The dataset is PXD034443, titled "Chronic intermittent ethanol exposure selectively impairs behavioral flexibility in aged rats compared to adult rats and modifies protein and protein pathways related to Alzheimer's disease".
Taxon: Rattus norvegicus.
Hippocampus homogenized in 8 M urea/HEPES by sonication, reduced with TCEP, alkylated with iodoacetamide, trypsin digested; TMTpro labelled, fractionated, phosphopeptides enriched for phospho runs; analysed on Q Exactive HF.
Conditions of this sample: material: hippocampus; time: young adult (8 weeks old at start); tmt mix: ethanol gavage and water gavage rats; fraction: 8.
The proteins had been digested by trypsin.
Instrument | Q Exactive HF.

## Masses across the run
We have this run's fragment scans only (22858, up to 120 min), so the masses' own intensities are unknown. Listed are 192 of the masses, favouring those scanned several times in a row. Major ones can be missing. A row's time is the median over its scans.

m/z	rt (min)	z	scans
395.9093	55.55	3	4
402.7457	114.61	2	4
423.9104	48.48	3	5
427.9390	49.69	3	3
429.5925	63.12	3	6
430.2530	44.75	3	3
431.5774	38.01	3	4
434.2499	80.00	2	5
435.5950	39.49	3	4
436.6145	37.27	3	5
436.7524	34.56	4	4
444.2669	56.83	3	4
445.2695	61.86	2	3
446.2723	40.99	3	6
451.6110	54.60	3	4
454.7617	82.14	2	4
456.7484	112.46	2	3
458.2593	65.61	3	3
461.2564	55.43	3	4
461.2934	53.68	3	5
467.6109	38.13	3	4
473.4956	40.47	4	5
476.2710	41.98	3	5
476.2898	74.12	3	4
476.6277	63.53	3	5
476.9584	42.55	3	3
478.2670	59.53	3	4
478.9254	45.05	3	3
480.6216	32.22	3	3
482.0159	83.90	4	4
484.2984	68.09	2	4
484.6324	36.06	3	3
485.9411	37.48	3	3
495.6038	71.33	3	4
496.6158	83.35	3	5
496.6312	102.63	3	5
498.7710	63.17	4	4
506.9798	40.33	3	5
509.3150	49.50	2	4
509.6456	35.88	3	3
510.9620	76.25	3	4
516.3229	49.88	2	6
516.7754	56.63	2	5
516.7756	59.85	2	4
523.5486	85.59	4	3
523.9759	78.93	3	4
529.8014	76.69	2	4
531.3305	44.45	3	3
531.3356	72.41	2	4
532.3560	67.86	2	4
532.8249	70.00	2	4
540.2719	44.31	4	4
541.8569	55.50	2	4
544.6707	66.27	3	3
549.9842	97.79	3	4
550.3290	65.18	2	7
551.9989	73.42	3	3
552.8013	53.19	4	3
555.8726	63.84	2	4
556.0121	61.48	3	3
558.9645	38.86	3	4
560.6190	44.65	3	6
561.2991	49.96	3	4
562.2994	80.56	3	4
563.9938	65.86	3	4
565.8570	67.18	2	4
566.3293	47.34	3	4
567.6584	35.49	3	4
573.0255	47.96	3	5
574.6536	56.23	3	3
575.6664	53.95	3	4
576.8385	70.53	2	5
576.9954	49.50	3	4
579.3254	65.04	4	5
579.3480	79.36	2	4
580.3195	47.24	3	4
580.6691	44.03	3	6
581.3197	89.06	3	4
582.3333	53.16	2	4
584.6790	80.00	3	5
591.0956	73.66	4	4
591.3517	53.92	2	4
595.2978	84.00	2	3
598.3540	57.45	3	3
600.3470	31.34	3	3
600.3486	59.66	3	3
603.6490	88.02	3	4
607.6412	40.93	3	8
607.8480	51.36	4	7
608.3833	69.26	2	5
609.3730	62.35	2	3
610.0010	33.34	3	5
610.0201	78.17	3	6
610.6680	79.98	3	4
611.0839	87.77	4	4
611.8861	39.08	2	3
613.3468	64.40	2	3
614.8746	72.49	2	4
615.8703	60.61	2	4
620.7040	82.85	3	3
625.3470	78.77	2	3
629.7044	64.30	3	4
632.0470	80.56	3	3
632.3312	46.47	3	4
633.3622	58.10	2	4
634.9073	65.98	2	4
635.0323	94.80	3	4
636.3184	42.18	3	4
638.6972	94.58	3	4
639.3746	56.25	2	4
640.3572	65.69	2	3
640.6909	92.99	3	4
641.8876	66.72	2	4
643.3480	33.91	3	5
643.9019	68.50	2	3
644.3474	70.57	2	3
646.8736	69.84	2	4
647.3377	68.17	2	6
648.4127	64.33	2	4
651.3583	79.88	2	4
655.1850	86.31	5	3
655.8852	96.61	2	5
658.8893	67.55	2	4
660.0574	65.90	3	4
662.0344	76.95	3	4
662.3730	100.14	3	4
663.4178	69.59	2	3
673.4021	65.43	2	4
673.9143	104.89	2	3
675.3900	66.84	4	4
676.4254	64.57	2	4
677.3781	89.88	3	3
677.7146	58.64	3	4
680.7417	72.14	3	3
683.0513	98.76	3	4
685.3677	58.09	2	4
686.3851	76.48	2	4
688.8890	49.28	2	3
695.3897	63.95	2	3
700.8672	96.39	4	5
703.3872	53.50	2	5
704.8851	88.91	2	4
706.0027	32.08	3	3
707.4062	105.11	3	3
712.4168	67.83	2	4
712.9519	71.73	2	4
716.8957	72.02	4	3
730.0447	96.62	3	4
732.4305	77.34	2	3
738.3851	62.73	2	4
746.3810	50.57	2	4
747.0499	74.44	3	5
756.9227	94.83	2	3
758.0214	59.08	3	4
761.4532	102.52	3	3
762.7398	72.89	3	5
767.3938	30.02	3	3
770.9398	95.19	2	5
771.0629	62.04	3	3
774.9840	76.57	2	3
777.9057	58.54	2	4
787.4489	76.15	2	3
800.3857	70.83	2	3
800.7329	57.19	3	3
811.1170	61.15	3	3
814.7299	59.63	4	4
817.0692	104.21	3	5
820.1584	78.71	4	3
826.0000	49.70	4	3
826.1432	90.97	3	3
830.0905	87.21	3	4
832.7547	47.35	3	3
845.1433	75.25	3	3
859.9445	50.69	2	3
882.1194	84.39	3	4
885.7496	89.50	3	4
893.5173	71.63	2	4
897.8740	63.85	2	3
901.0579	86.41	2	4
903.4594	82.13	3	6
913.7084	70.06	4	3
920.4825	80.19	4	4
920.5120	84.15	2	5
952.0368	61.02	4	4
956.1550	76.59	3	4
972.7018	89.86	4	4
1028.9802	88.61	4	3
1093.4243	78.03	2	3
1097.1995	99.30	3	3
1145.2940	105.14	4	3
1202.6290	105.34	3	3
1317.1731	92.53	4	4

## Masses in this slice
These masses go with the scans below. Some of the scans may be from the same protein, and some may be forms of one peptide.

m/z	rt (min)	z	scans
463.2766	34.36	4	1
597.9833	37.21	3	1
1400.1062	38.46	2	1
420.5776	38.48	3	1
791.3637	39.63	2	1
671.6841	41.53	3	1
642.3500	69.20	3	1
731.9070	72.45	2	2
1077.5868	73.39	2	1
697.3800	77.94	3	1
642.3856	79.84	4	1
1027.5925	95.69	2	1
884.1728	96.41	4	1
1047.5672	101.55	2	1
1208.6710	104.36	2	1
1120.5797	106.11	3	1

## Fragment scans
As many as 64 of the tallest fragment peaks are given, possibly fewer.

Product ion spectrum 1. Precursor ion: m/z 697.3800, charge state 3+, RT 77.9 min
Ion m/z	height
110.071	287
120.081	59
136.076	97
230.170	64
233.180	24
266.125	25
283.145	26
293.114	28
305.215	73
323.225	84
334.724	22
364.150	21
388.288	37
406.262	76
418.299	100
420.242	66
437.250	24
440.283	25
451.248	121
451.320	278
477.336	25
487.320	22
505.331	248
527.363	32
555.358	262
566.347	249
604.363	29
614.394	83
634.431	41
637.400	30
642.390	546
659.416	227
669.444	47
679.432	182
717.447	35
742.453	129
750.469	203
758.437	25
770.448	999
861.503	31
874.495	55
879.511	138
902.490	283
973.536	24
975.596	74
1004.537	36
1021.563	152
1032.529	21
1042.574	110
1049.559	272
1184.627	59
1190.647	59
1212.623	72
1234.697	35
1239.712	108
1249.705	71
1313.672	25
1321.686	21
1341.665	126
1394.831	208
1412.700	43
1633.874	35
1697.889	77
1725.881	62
First choice: [+304.2071]-TVHQMFYEALDK[+304.2071], confident
Protein: Long-chain-fatty-acid--CoA ligase ACSBG1 (Acsbg1, Q924N5)
Identified fragments:
110.071 Imm-H
120.081 Imm-F
136.076 Imm-Y
266.125 internal HQ
293.114 internal YE
305.215 whole tag
364.150 internal YEA
406.262 b1
451.248 b5^2
451.320 y1
477.336 a2
487.320 b2-H2O
505.331 b2
566.347 y2
614.394 a3
642.390 b3
679.432 y3
742.453 a4
750.469 y4
770.448 b4
861.503 y5-H2O
879.511 y5
1042.574 y6

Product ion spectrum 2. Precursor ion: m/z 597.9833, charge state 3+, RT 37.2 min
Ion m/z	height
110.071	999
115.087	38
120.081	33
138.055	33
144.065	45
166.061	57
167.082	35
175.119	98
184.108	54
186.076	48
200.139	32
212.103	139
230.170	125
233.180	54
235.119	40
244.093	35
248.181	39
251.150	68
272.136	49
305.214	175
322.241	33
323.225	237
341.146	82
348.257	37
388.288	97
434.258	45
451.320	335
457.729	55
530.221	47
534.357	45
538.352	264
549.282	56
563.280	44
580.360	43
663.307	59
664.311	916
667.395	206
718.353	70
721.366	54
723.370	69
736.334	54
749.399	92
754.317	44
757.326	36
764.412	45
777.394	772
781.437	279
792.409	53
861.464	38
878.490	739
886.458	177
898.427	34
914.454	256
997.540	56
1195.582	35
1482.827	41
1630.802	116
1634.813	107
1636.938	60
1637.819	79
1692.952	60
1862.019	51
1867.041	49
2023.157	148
First choice: [+304.2071]-EDDLHPNESK[+304.2071], confident
Protein: S100P-binding protein (S100pbp, A6ISH8)
Identified fragments:
110.071 Imm-H
184.108 internal PN-CO
212.103 internal PN
235.119 internal HP
244.093 internal NE
251.150 internal LH
305.214 whole tag
341.146 internal PNE
434.258 b1
451.320 y1
457.729 b5^2
538.352 y2
549.282 b2
563.280 b7^2
664.311 b3
667.395 y3
749.399 a4
764.412 y4-NH3
777.394 b4
781.437 y4
861.464 y5-NH3
878.490 y5
886.458 a5
914.454 b5
997.540 y6-H2O

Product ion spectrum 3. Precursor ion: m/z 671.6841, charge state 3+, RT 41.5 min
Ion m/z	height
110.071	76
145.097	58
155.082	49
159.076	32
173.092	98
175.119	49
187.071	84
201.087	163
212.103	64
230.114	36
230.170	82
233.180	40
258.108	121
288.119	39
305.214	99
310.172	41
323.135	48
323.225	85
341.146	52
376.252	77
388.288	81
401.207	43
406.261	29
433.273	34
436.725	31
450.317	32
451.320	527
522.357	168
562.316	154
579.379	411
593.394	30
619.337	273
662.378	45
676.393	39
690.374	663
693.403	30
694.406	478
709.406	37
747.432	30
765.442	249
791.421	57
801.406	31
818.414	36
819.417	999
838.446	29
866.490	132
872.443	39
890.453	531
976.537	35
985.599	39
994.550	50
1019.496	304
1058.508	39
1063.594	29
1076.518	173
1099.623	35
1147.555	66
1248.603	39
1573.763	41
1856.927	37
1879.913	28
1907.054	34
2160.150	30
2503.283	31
First choice: [+304.2071]-AGEGAEAEGATADGAK[+304.2071], confident
Protein: Myristoylated alanine-rich C-kinase substrate (Marcks, P30009)
Identified fragments:
145.097 internal AT-CO
155.082 internal AT-H2O
159.076 internal GE-CO
173.092 internal AT
187.071 internal GE
201.087 internal AE
212.103 internal GAT-H2O
230.114 internal GAT
258.108 internal EGA
288.119 internal TAD
305.214 whole tag
376.252 b1
433.273 b2
451.320 y1
522.357 y2
562.316 b3
579.379 y3
619.337 b4
662.378 a5
676.393 y4-H2O
690.374 b5
694.406 y4
747.432 y5-H2O
765.442 y5
791.421 a6
801.406 b6-H2O
819.417 b6
866.490 y6
872.443 b7-H2O
890.453 b7
976.537 y8-H2O
994.550 y8
1019.496 b8
1058.508 b9-H2O
1076.518 b9
1147.555 b10
1248.603 b11

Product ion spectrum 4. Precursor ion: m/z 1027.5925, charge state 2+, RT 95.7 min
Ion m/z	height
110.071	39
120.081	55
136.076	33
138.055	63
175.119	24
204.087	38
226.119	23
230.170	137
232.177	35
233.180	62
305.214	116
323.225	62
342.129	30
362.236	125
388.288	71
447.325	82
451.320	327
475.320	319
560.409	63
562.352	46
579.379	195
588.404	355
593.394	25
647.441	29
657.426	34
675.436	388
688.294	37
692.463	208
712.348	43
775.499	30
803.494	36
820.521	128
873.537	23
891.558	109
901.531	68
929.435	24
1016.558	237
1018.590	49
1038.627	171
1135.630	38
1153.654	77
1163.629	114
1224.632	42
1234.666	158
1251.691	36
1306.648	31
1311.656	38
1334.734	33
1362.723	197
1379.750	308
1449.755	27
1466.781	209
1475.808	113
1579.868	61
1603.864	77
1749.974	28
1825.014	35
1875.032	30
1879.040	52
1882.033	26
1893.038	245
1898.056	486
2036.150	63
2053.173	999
First choice: [+304.2071]-GLISPEDFAQLQK[+304.2071], confident
Protein: Diacylglycerol kinase alpha (Dgka, P51556)
Identified fragments:
120.081 Imm-F
305.214 whole tag
342.129 internal PED
362.236 b1
447.325 a2
451.320 y1
475.320 b2
560.409 a3
562.352 y2-NH3
579.379 y2
588.404 b3
647.441 a4
657.426 b4-H2O
675.436 b4
688.294 internal PEDFAQ
692.463 y3
803.494 y4-NH3
820.521 y4
873.537 a6
891.558 y5
901.531 b6
1016.558 b7
1018.590 p-H2O^2
1038.627 y6
1135.630 a8
1153.654 y7
1163.629 b8
1234.666 b9
1334.734 a10
1362.723 b10
1379.750 y9
1449.755 y10-NH3
1466.781 y10
1475.808 b11
1579.868 y11
1603.864 b12

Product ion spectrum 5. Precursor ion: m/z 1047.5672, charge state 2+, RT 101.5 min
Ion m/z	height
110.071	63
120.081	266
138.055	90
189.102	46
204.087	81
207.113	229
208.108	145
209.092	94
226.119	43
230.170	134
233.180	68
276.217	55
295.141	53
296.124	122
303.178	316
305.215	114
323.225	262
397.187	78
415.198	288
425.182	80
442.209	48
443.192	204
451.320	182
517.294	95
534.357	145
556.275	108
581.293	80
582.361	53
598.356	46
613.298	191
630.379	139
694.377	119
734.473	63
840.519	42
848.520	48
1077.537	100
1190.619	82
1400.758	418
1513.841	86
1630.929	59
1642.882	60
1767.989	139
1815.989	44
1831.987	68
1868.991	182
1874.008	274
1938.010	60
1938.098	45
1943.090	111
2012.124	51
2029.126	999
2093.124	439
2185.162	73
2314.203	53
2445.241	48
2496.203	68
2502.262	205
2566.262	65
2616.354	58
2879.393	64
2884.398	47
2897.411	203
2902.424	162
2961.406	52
First choice: [+304.2071]-M[+15.9949]ELPIISSAMLIGDQR, probable
Protein: Long-chain-fatty-acid--CoA ligase ACSBG1 (Acsbg1, Q924N5)
Identified fragments:
303.178 y2
305.215 whole tag
517.294 b2-CH4SO
581.293 b2
630.379 b3-CH4SO
694.377 b3
840.519 b5-CH4SO
1077.537 y10
1190.619 y11
1400.758 y13
1513.841 y14
1642.882 y15

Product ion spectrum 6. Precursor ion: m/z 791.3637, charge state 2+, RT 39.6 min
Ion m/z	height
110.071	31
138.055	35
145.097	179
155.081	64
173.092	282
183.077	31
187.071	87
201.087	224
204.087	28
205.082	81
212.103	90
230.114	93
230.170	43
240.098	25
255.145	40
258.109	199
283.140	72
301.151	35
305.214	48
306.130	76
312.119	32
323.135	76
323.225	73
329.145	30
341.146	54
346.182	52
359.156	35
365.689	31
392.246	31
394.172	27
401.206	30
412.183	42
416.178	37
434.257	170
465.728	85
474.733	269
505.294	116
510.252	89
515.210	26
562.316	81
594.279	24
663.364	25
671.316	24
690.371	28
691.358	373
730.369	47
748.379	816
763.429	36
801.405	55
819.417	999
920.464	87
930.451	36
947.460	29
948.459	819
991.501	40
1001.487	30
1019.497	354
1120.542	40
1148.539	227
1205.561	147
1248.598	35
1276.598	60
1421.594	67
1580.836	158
First choice: [+304.2071]-EAGEGAEAEGATAD, confident
Protein: Myristoylated alanine-rich C-kinase substrate (Marcks, P30009)
Identified fragments:
145.097 internal AT-CO
155.081 internal AT-H2O
173.092 internal AT
183.077 internal AE-H2O
187.071 y2-H2O
201.087 internal AE
205.082 y2
212.103 internal GAT-H2O
230.114 internal GAT
240.098 internal AGE-H2O
258.109 internal AGE
301.151 internal GATA
305.214 whole tag
306.130 y3
329.145 internal GAEA
359.156 y4-H2O
416.178 y5-H2O
434.257 b1
505.294 b2
562.316 b3
663.364 a4
691.358 b4
730.369 b5-H2O
748.379 b5
801.405 b6-H2O
819.417 b6
920.464 a7
930.451 b7-H2O
948.459 b7
991.501 a8
1001.487 b8-H2O
1019.497 b8
1120.542 a9
1148.539 b9
1205.561 b10
1248.598 a11
1276.598 b11

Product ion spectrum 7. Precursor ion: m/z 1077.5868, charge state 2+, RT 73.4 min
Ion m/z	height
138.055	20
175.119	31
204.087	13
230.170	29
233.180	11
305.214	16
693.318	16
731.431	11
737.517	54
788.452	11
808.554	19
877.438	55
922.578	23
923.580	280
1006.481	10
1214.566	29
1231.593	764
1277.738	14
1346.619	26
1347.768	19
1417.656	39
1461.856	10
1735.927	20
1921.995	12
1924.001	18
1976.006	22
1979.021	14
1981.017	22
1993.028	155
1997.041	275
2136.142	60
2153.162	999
First choice: [+304.2071]-K[+304.2071]ADPQEAINC[+57.0215]LMR, confident
Protein: Alpha-soluble NSF attachment protein (Napa, P54921)
Identified fragments:
175.119 y1
305.214 whole tag
693.318 y5
731.431 b8^2
737.517 b1
788.452 b9^2
808.554 b2
877.438 y7
923.580 b3
1006.481 y8
1214.566 y10-NH3
1231.593 y10
1277.738 b6
1346.619 y11
1417.656 y12
1461.856 b8
1735.927 b10

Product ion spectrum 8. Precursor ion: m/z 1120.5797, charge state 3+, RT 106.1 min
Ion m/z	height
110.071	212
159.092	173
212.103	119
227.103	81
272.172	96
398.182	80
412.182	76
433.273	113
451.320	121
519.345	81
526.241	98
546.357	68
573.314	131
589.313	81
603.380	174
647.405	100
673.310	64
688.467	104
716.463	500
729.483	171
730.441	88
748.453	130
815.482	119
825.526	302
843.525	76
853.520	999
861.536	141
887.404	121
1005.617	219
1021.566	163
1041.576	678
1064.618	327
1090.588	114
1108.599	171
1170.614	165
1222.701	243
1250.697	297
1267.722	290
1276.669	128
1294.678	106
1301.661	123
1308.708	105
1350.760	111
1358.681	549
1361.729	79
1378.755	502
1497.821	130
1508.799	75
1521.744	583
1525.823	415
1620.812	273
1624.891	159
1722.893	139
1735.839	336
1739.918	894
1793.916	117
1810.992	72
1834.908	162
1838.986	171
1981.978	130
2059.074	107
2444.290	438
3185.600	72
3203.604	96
First choice: [+304.2071]-QLGLHPNWQFVDVYGMEPELLSMVPR, confident
Protein: Ubiquitin carboxyl-terminal hydrolase isozyme L3 (Uchl3, Q91Y78)
Identified fragments:
110.071 Imm-H
159.092 Imm-W
212.103 internal PN
227.103 internal EP
272.172 y2
398.182 internal PNW
433.273 b1
526.241 internal PNWQ
546.357 b2
589.313 y5
603.380 b3
673.310 internal PNWQF
688.467 a4
716.463 b4
815.482 y7
825.526 a5
853.520 b5
1041.576 y9
1064.618 b7
1170.614 y10
1222.701 a8
1250.697 b8
1301.661 y11
1350.760 a9
1358.681 y12
1361.729 b9-NH3
1378.755 b9
1497.821 a10
1508.799 b10-NH3
1521.744 y13
1525.823 b10
1620.812 y14
1624.891 b11
1722.893 b12-NH3
1735.839 y15
1739.918 b12
1810.992 a13
1834.908 y16
1838.986 b13
1981.978 y17
2059.074 b15
3185.600 b25

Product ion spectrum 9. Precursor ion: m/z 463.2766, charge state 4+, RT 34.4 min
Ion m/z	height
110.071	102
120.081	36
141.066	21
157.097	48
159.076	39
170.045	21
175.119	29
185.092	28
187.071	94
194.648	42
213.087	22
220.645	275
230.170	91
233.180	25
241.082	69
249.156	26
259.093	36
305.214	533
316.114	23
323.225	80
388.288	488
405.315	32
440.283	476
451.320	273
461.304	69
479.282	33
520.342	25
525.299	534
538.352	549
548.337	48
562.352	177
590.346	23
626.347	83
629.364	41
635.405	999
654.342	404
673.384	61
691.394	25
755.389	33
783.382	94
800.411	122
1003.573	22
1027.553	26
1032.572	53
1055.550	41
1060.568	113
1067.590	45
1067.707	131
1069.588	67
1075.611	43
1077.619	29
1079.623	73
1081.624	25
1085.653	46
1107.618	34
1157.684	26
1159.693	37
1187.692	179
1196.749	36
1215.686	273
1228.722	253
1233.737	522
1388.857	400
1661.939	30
First choice: [+304.2071]-YGEEK[+304.2071]PSK[+304.2071], confident
Protein: Thiosulfate sulfurtransferase like domain containing 3 (Tstd3, A0ABK0LHM8)
Identified fragments:
157.097 internal PS-CO
159.076 internal GE-CO
185.092 internal PS
187.071 internal GE
241.082 internal EE-H2O
259.093 internal EE
305.214 whole tag
316.114 internal GEE
440.283 a1
451.320 y1
520.342 y2-H2O
525.299 b2
538.352 y2
562.352 internal EK[+304.2071]
626.347 a3
635.405 y3
654.342 b3
673.384 internal EEK[+304.2071]-H2O
691.394 internal EEK[+304.2071]
755.389 a4
783.382 b4
1067.707 y4
1187.692 a5
1196.749 y5
1215.686 b5

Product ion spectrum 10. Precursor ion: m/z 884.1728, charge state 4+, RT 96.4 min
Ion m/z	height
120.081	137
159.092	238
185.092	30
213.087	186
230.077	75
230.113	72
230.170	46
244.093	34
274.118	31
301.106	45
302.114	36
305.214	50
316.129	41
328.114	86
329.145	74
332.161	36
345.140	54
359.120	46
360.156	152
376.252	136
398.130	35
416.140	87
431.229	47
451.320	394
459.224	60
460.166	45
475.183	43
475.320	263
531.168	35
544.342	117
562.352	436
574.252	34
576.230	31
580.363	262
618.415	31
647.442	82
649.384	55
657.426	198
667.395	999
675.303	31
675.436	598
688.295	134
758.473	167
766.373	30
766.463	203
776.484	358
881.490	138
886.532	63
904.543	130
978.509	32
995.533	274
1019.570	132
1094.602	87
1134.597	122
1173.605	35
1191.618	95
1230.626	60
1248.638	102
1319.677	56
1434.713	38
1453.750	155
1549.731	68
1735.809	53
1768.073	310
First choice: [+304.2071]-AVSITQDDGGADDWETDPDFVNDVSEK[+304.2071], confident
Protein: Src substrate cortactin (Cttn, Q66HL2)
Identified fragments:
120.081 Imm-F
159.092 Imm-W
185.092 internal DP-CO
213.087 internal DP
230.077 internal ND
230.113 internal TQ
244.093 internal QD
274.118 internal DW-CO
302.114 internal DW
305.214 whole tag
316.129 internal WE
328.114 internal DPD
329.145 internal VND
345.140 internal TQD
359.120 internal QDD
360.156 internal PDF
376.252 b1
416.140 internal QDDG
451.320 y1
459.224 internal PDFV
460.166 internal TQDD
475.183 internal DPDF
475.320 b2
544.342 b3-H2O
562.352 b3
580.363 y2
647.442 a4
649.384 y3-H2O
657.426 b4-H2O
667.395 y3
675.436 b4
688.295 internal PDFVND
758.473 b5-H2O
766.463 y4
776.484 b5
881.490 y5
886.532 b6-H2O
904.543 b6
978.509 y6-NH3
995.533 y6
1019.570 b7
1094.602 y7
1134.597 b8
1173.605 b9-H2O
1191.618 b9
1230.626 b10-H2O
1248.638 b10
1319.677 b11
1434.713 b12
1453.750 y10
1549.731 b13
1735.809 b14

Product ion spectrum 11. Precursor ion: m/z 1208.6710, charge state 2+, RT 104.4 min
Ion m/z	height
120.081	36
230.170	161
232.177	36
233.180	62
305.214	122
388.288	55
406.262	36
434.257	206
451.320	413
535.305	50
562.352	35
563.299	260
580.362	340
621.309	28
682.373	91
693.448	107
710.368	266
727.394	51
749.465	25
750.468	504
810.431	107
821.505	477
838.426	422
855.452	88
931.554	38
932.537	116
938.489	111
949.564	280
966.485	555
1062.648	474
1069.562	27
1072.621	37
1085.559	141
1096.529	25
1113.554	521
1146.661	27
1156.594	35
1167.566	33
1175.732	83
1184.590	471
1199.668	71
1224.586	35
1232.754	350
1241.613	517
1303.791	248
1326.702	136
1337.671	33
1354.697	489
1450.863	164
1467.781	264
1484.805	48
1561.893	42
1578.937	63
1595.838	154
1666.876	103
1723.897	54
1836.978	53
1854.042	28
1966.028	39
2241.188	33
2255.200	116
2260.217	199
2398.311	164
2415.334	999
First choice: [+304.2071]-EEFQQFAGILQAGIEK[+304.2071], confident
Protein: Quinone oxidoreductase (Cryz, Q6AYT0)
Identified fragments:
120.081 Imm-F
305.214 whole tag
406.262 a1
434.257 b1
451.320 y1
535.305 a2
562.352 y2-H2O
563.299 b2
580.362 y2
682.373 a3
693.448 y3
710.368 b3
750.468 y4
810.431 a4
821.505 y5
838.426 b4
931.554 y6-H2O
932.537 y6-NH3
938.489 a5
949.564 y6
966.485 b5
1062.648 y7
1085.559 a6
1096.529 b6-NH3
1113.554 b6
1156.594 a7
1167.566 b7-NH3
1175.732 y8
1184.590 b7
1199.668 p-H2O^2
1224.586 b8-NH3
1232.754 y9
1241.613 b8
1303.791 y10
1326.702 a9
1337.671 b9-NH3
1354.697 b9
1450.863 y11
1467.781 b10
1561.893 y12-NH3
1595.838 b11
1666.876 b12
1723.897 b13
1836.978 b14
1854.042 y14
1966.028 b15

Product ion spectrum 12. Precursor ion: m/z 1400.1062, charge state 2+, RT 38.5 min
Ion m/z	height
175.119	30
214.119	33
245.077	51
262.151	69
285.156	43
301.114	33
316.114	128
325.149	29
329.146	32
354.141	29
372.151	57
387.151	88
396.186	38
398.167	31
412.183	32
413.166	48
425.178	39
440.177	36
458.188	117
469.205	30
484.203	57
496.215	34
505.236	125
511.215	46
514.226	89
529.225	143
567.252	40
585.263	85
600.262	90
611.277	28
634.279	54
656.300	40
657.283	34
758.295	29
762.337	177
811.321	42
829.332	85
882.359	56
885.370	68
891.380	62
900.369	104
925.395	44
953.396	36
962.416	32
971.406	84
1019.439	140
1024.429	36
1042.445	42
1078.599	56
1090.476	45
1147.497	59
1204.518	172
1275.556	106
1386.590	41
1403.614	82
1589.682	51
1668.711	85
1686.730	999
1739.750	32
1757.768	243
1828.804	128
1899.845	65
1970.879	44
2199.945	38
First choice: DEAAAAAGGDAAAAPGEQAGGAGAEGAEGGESR, confident
Protein: Myristoylated alanine-rich C-kinase substrate (Marcks, P30009)
Identified fragments:
175.119 y1
214.119 internal AAA
245.077 b2
262.151 y2
285.156 internal AAAA
301.114 internal AGGD
316.114 b3
329.146 internal EQA
387.151 b4
412.183 internal PGEQ
440.177 b5-H2O
458.188 b5
505.236 y5
511.215 b6-H2O
529.225 b6
600.262 b7
634.279 y6
657.283 b8
762.337 y8
811.321 b10-H2O
829.332 b10
882.359 b11-H2O
891.380 y9
900.369 b11
953.396 b12-H2O
962.416 y10
971.406 b12
1019.439 y11
1024.429 b13-H2O
1042.445 b13
1090.476 y12
1147.497 y13
1204.518 y14
1275.556 y15
1386.590 y16-NH3
1403.614 y16
1589.682 y18
1668.711 y19-H2O
1686.730 y19
1739.750 y20-H2O
1757.768 y20
1828.804 y21
1899.845 y22
1970.879 y23
2199.945 y26

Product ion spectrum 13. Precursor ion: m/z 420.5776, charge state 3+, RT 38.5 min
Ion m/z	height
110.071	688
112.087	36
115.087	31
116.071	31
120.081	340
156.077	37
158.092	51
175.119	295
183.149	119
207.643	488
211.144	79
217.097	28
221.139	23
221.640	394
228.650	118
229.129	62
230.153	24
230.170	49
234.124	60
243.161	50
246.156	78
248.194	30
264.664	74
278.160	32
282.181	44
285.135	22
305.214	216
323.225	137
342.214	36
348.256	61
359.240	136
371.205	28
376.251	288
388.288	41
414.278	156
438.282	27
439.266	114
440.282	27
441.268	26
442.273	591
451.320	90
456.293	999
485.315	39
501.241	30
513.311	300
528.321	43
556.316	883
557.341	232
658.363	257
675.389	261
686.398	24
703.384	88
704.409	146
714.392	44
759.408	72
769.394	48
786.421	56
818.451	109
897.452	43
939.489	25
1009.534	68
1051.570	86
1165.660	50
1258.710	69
First choice: [+304.2071]-HNFTPLAR, confident
Protein: 3-ketoacyl-CoA thiolase, mitochondrial (Acaa2, P13437)
Identified fragments:
110.071 Imm-H
112.087 Imm-R-NH3
120.081 Imm-F
158.092 y1-NH3
175.119 y1
183.149 internal PL-CO
211.144 internal PL
221.640 b1^2
228.650 y4^2
229.129 y2-NH3
246.156 y2
282.181 internal PLA
305.214 whole tag
342.214 y3-NH3
359.240 y3
414.278 a1
438.282 y4-H2O
439.266 y4-NH3
442.273 b1
456.293 y4
528.321 a2
556.316 b2
557.341 y5
675.389 a3
686.398 y6-H2O
703.384 b3
704.409 y6
786.421 b4-H2O
818.451 y7

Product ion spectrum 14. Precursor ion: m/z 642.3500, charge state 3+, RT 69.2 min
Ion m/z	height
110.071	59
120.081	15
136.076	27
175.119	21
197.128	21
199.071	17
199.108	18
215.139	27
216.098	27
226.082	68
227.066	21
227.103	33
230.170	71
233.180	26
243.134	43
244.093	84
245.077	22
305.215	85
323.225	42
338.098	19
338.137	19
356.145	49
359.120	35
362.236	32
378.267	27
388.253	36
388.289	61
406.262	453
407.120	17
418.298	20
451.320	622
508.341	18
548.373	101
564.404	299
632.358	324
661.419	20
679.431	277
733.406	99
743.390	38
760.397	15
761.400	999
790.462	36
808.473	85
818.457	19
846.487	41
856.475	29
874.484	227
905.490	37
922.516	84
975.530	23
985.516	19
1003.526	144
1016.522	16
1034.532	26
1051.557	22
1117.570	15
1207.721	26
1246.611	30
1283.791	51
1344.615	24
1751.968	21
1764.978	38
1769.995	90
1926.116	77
First choice: [+304.2071]-TPEELENEDLK[+304.2071], confident
Protein: SEC14-like protein 1 (Sec14l1, A6HL08)
Identified fragments:
199.108 internal PE-CO
215.139 internal EL-CO
216.098 internal EN-CO
226.082 internal EN-H2O
227.066 internal ED-H2O
227.103 internal PE
243.134 internal EL
244.093 internal EN
245.077 internal ED
305.215 whole tag
338.137 internal PEE-H2O
356.145 internal PEE
359.120 internal NED
378.267 a1
406.262 b1
451.320 y1
564.404 y2
632.358 b3
661.419 y3-H2O
679.431 y3
733.406 a4
743.390 b4-H2O
760.397 y10^2
761.400 b4
790.462 y4-H2O
808.473 y4
846.487 a5
856.475 b5-H2O
874.484 b5
905.490 y5-NH3
922.516 y5
975.530 a6
985.516 b6-H2O
1003.526 b6
1034.532 y6-NH3
1051.557 y6
1117.570 b7
1246.611 b8
1344.615 b9-NH3

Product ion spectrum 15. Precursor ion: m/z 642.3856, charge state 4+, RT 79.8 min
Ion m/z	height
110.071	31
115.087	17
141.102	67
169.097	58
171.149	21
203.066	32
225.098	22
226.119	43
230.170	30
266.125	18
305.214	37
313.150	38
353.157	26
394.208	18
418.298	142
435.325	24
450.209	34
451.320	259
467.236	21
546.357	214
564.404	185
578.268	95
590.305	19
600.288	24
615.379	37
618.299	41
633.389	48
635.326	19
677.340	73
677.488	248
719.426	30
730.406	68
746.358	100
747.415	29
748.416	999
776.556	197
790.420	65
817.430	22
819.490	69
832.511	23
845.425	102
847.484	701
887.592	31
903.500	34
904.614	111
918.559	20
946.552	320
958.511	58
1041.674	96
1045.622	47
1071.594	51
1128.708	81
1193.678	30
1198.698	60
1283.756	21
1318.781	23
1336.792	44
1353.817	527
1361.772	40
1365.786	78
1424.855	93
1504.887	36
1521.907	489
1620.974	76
First choice: [+304.2071]-LQSDVVVPAPQSHQVLIK[+304.2071], confident
Protein: Quinone oxidoreductase (Cryz, Q6AYT0)
Identified fragments:
110.071 Imm-H
141.102 internal PA-CO
169.097 internal PA
203.066 internal SD
225.098 internal SH
226.119 internal PQ
266.125 internal HQ
305.214 whole tag
313.150 internal PQS
353.157 internal QSH
394.208 internal PAPQ
418.298 b1
450.209 internal PQSH
451.320 y1
546.357 b2
564.404 y2
578.268 internal PQSHQ
615.379 b3-H2O
618.299 internal PAPQSH
633.389 b3
677.340 internal PQSHQV
677.488 y3
730.406 b4-H2O
748.416 b4
776.556 y4
819.490 a5
847.484 b5
887.592 y5-NH3
904.614 y5
918.559 a6
946.552 b6
1041.674 y6
1045.622 b7
1128.708 y7
1283.756 p^2
1336.792 y9-NH3
1353.817 y9
1424.855 y10
1504.887 y11-NH3
1521.907 y11
1620.974 y12

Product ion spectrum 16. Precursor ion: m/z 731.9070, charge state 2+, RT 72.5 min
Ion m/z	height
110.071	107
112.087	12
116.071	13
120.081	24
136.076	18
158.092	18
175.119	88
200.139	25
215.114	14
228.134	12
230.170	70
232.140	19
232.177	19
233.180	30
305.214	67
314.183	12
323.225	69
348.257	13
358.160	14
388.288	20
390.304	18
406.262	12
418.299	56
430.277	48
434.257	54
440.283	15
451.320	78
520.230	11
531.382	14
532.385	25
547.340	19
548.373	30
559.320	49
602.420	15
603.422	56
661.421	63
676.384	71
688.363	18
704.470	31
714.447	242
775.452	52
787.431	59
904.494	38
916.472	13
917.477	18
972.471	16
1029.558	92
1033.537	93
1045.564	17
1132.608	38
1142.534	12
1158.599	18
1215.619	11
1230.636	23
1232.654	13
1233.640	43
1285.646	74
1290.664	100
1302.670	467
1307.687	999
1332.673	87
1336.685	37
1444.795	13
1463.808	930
First choice: [+304.2071]-EIEVEEVVGR, confident
Protein: Mitogen-activated protein kinase kinase kinase 7 (Map3k7, P0C8E4)
Identified fragments:
112.087 Imm-R-NH3
158.092 y1-NH3
175.119 y1
215.114 y2-NH3
232.140 y2
305.214 whole tag
314.183 y3-NH3
406.262 a1
430.277 y4
434.257 b1
547.340 b2
559.320 y5
676.384 b3
688.363 y6
775.452 b4
787.431 y7
904.494 b5
916.472 y8
1029.558 y9
1033.537 b6
1132.608 b7

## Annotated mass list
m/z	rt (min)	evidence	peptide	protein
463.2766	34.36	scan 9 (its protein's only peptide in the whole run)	[+304.2071]-YGEEK[+304.2071]PSK[+304.2071]	Tstd3 (rests on one peptide)
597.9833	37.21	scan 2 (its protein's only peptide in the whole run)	[+304.2071]-EDDLHPNESK[+304.2071]	S100pbp (rests on one peptide)
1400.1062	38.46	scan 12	DEAAAAAGGDAAAAPGEQAGGAGAEGAEGGESR	Marcks
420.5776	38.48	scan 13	[+304.2071]-HNFTPLAR	Acaa2
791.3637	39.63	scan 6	[+304.2071]-EAGEGAEAEGATAD	Marcks
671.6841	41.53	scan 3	[+304.2071]-AGEGAEAEGATADGAK[+304.2071]	Marcks
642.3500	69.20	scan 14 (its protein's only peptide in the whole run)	[+304.2071]-TPEELENEDLK[+304.2071]	Sec14l1 (rests on one peptide)
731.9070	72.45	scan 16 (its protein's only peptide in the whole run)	[+304.2071]-EIEVEEVVGR	Map3k7 (rests on one peptide)
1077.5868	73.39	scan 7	[+304.2071]-K[+304.2071]ADPQEAINC[+57.0215]LMR	Napa
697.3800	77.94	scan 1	[+304.2071]-TVHQMFYEALDK[+304.2071]	Acsbg1
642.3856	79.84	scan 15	[+304.2071]-LQSDVVVPAPQSHQVLIK[+304.2071]	Cryz
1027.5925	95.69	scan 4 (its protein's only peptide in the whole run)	[+304.2071]-GLISPEDFAQLQK[+304.2071]	Dgka (rests on one peptide)
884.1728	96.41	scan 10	[+304.2071]-AVSITQDDGGADDWETDPDFVNDVSEK[+304.2071]	Cttn
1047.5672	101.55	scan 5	[+304.2071]-M[+15.9949]ELPIISSAMLIGDQR	Acsbg1
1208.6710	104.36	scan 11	[+304.2071]-EEFQQFAGILQAGIEK[+304.2071]	Cryz
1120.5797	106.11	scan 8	[+304.2071]-QLGLHPNWQFVDVYGMEPELLSMVPR	Uchl3

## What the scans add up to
- Scans 1 and 5: 2 peptides of Long-chain-fatty-acid--CoA ligase ACSBG1 (Acsbg1, Q924N5). These scans cover residues 101-112 and 586-601 of its 721 residues.
- Scans 3, 6 and 12: 3 peptides of Myristoylated alanine-rich C-kinase substrate (Marcks, P30009). These scans cover residues 170-219 of its 309 residues.
- Scans 11 and 15: 2 peptides of Quinone oxidoreductase (Cryz, Q6AYT0). These scans cover residues 24-41 and 277-292 of its 329 residues.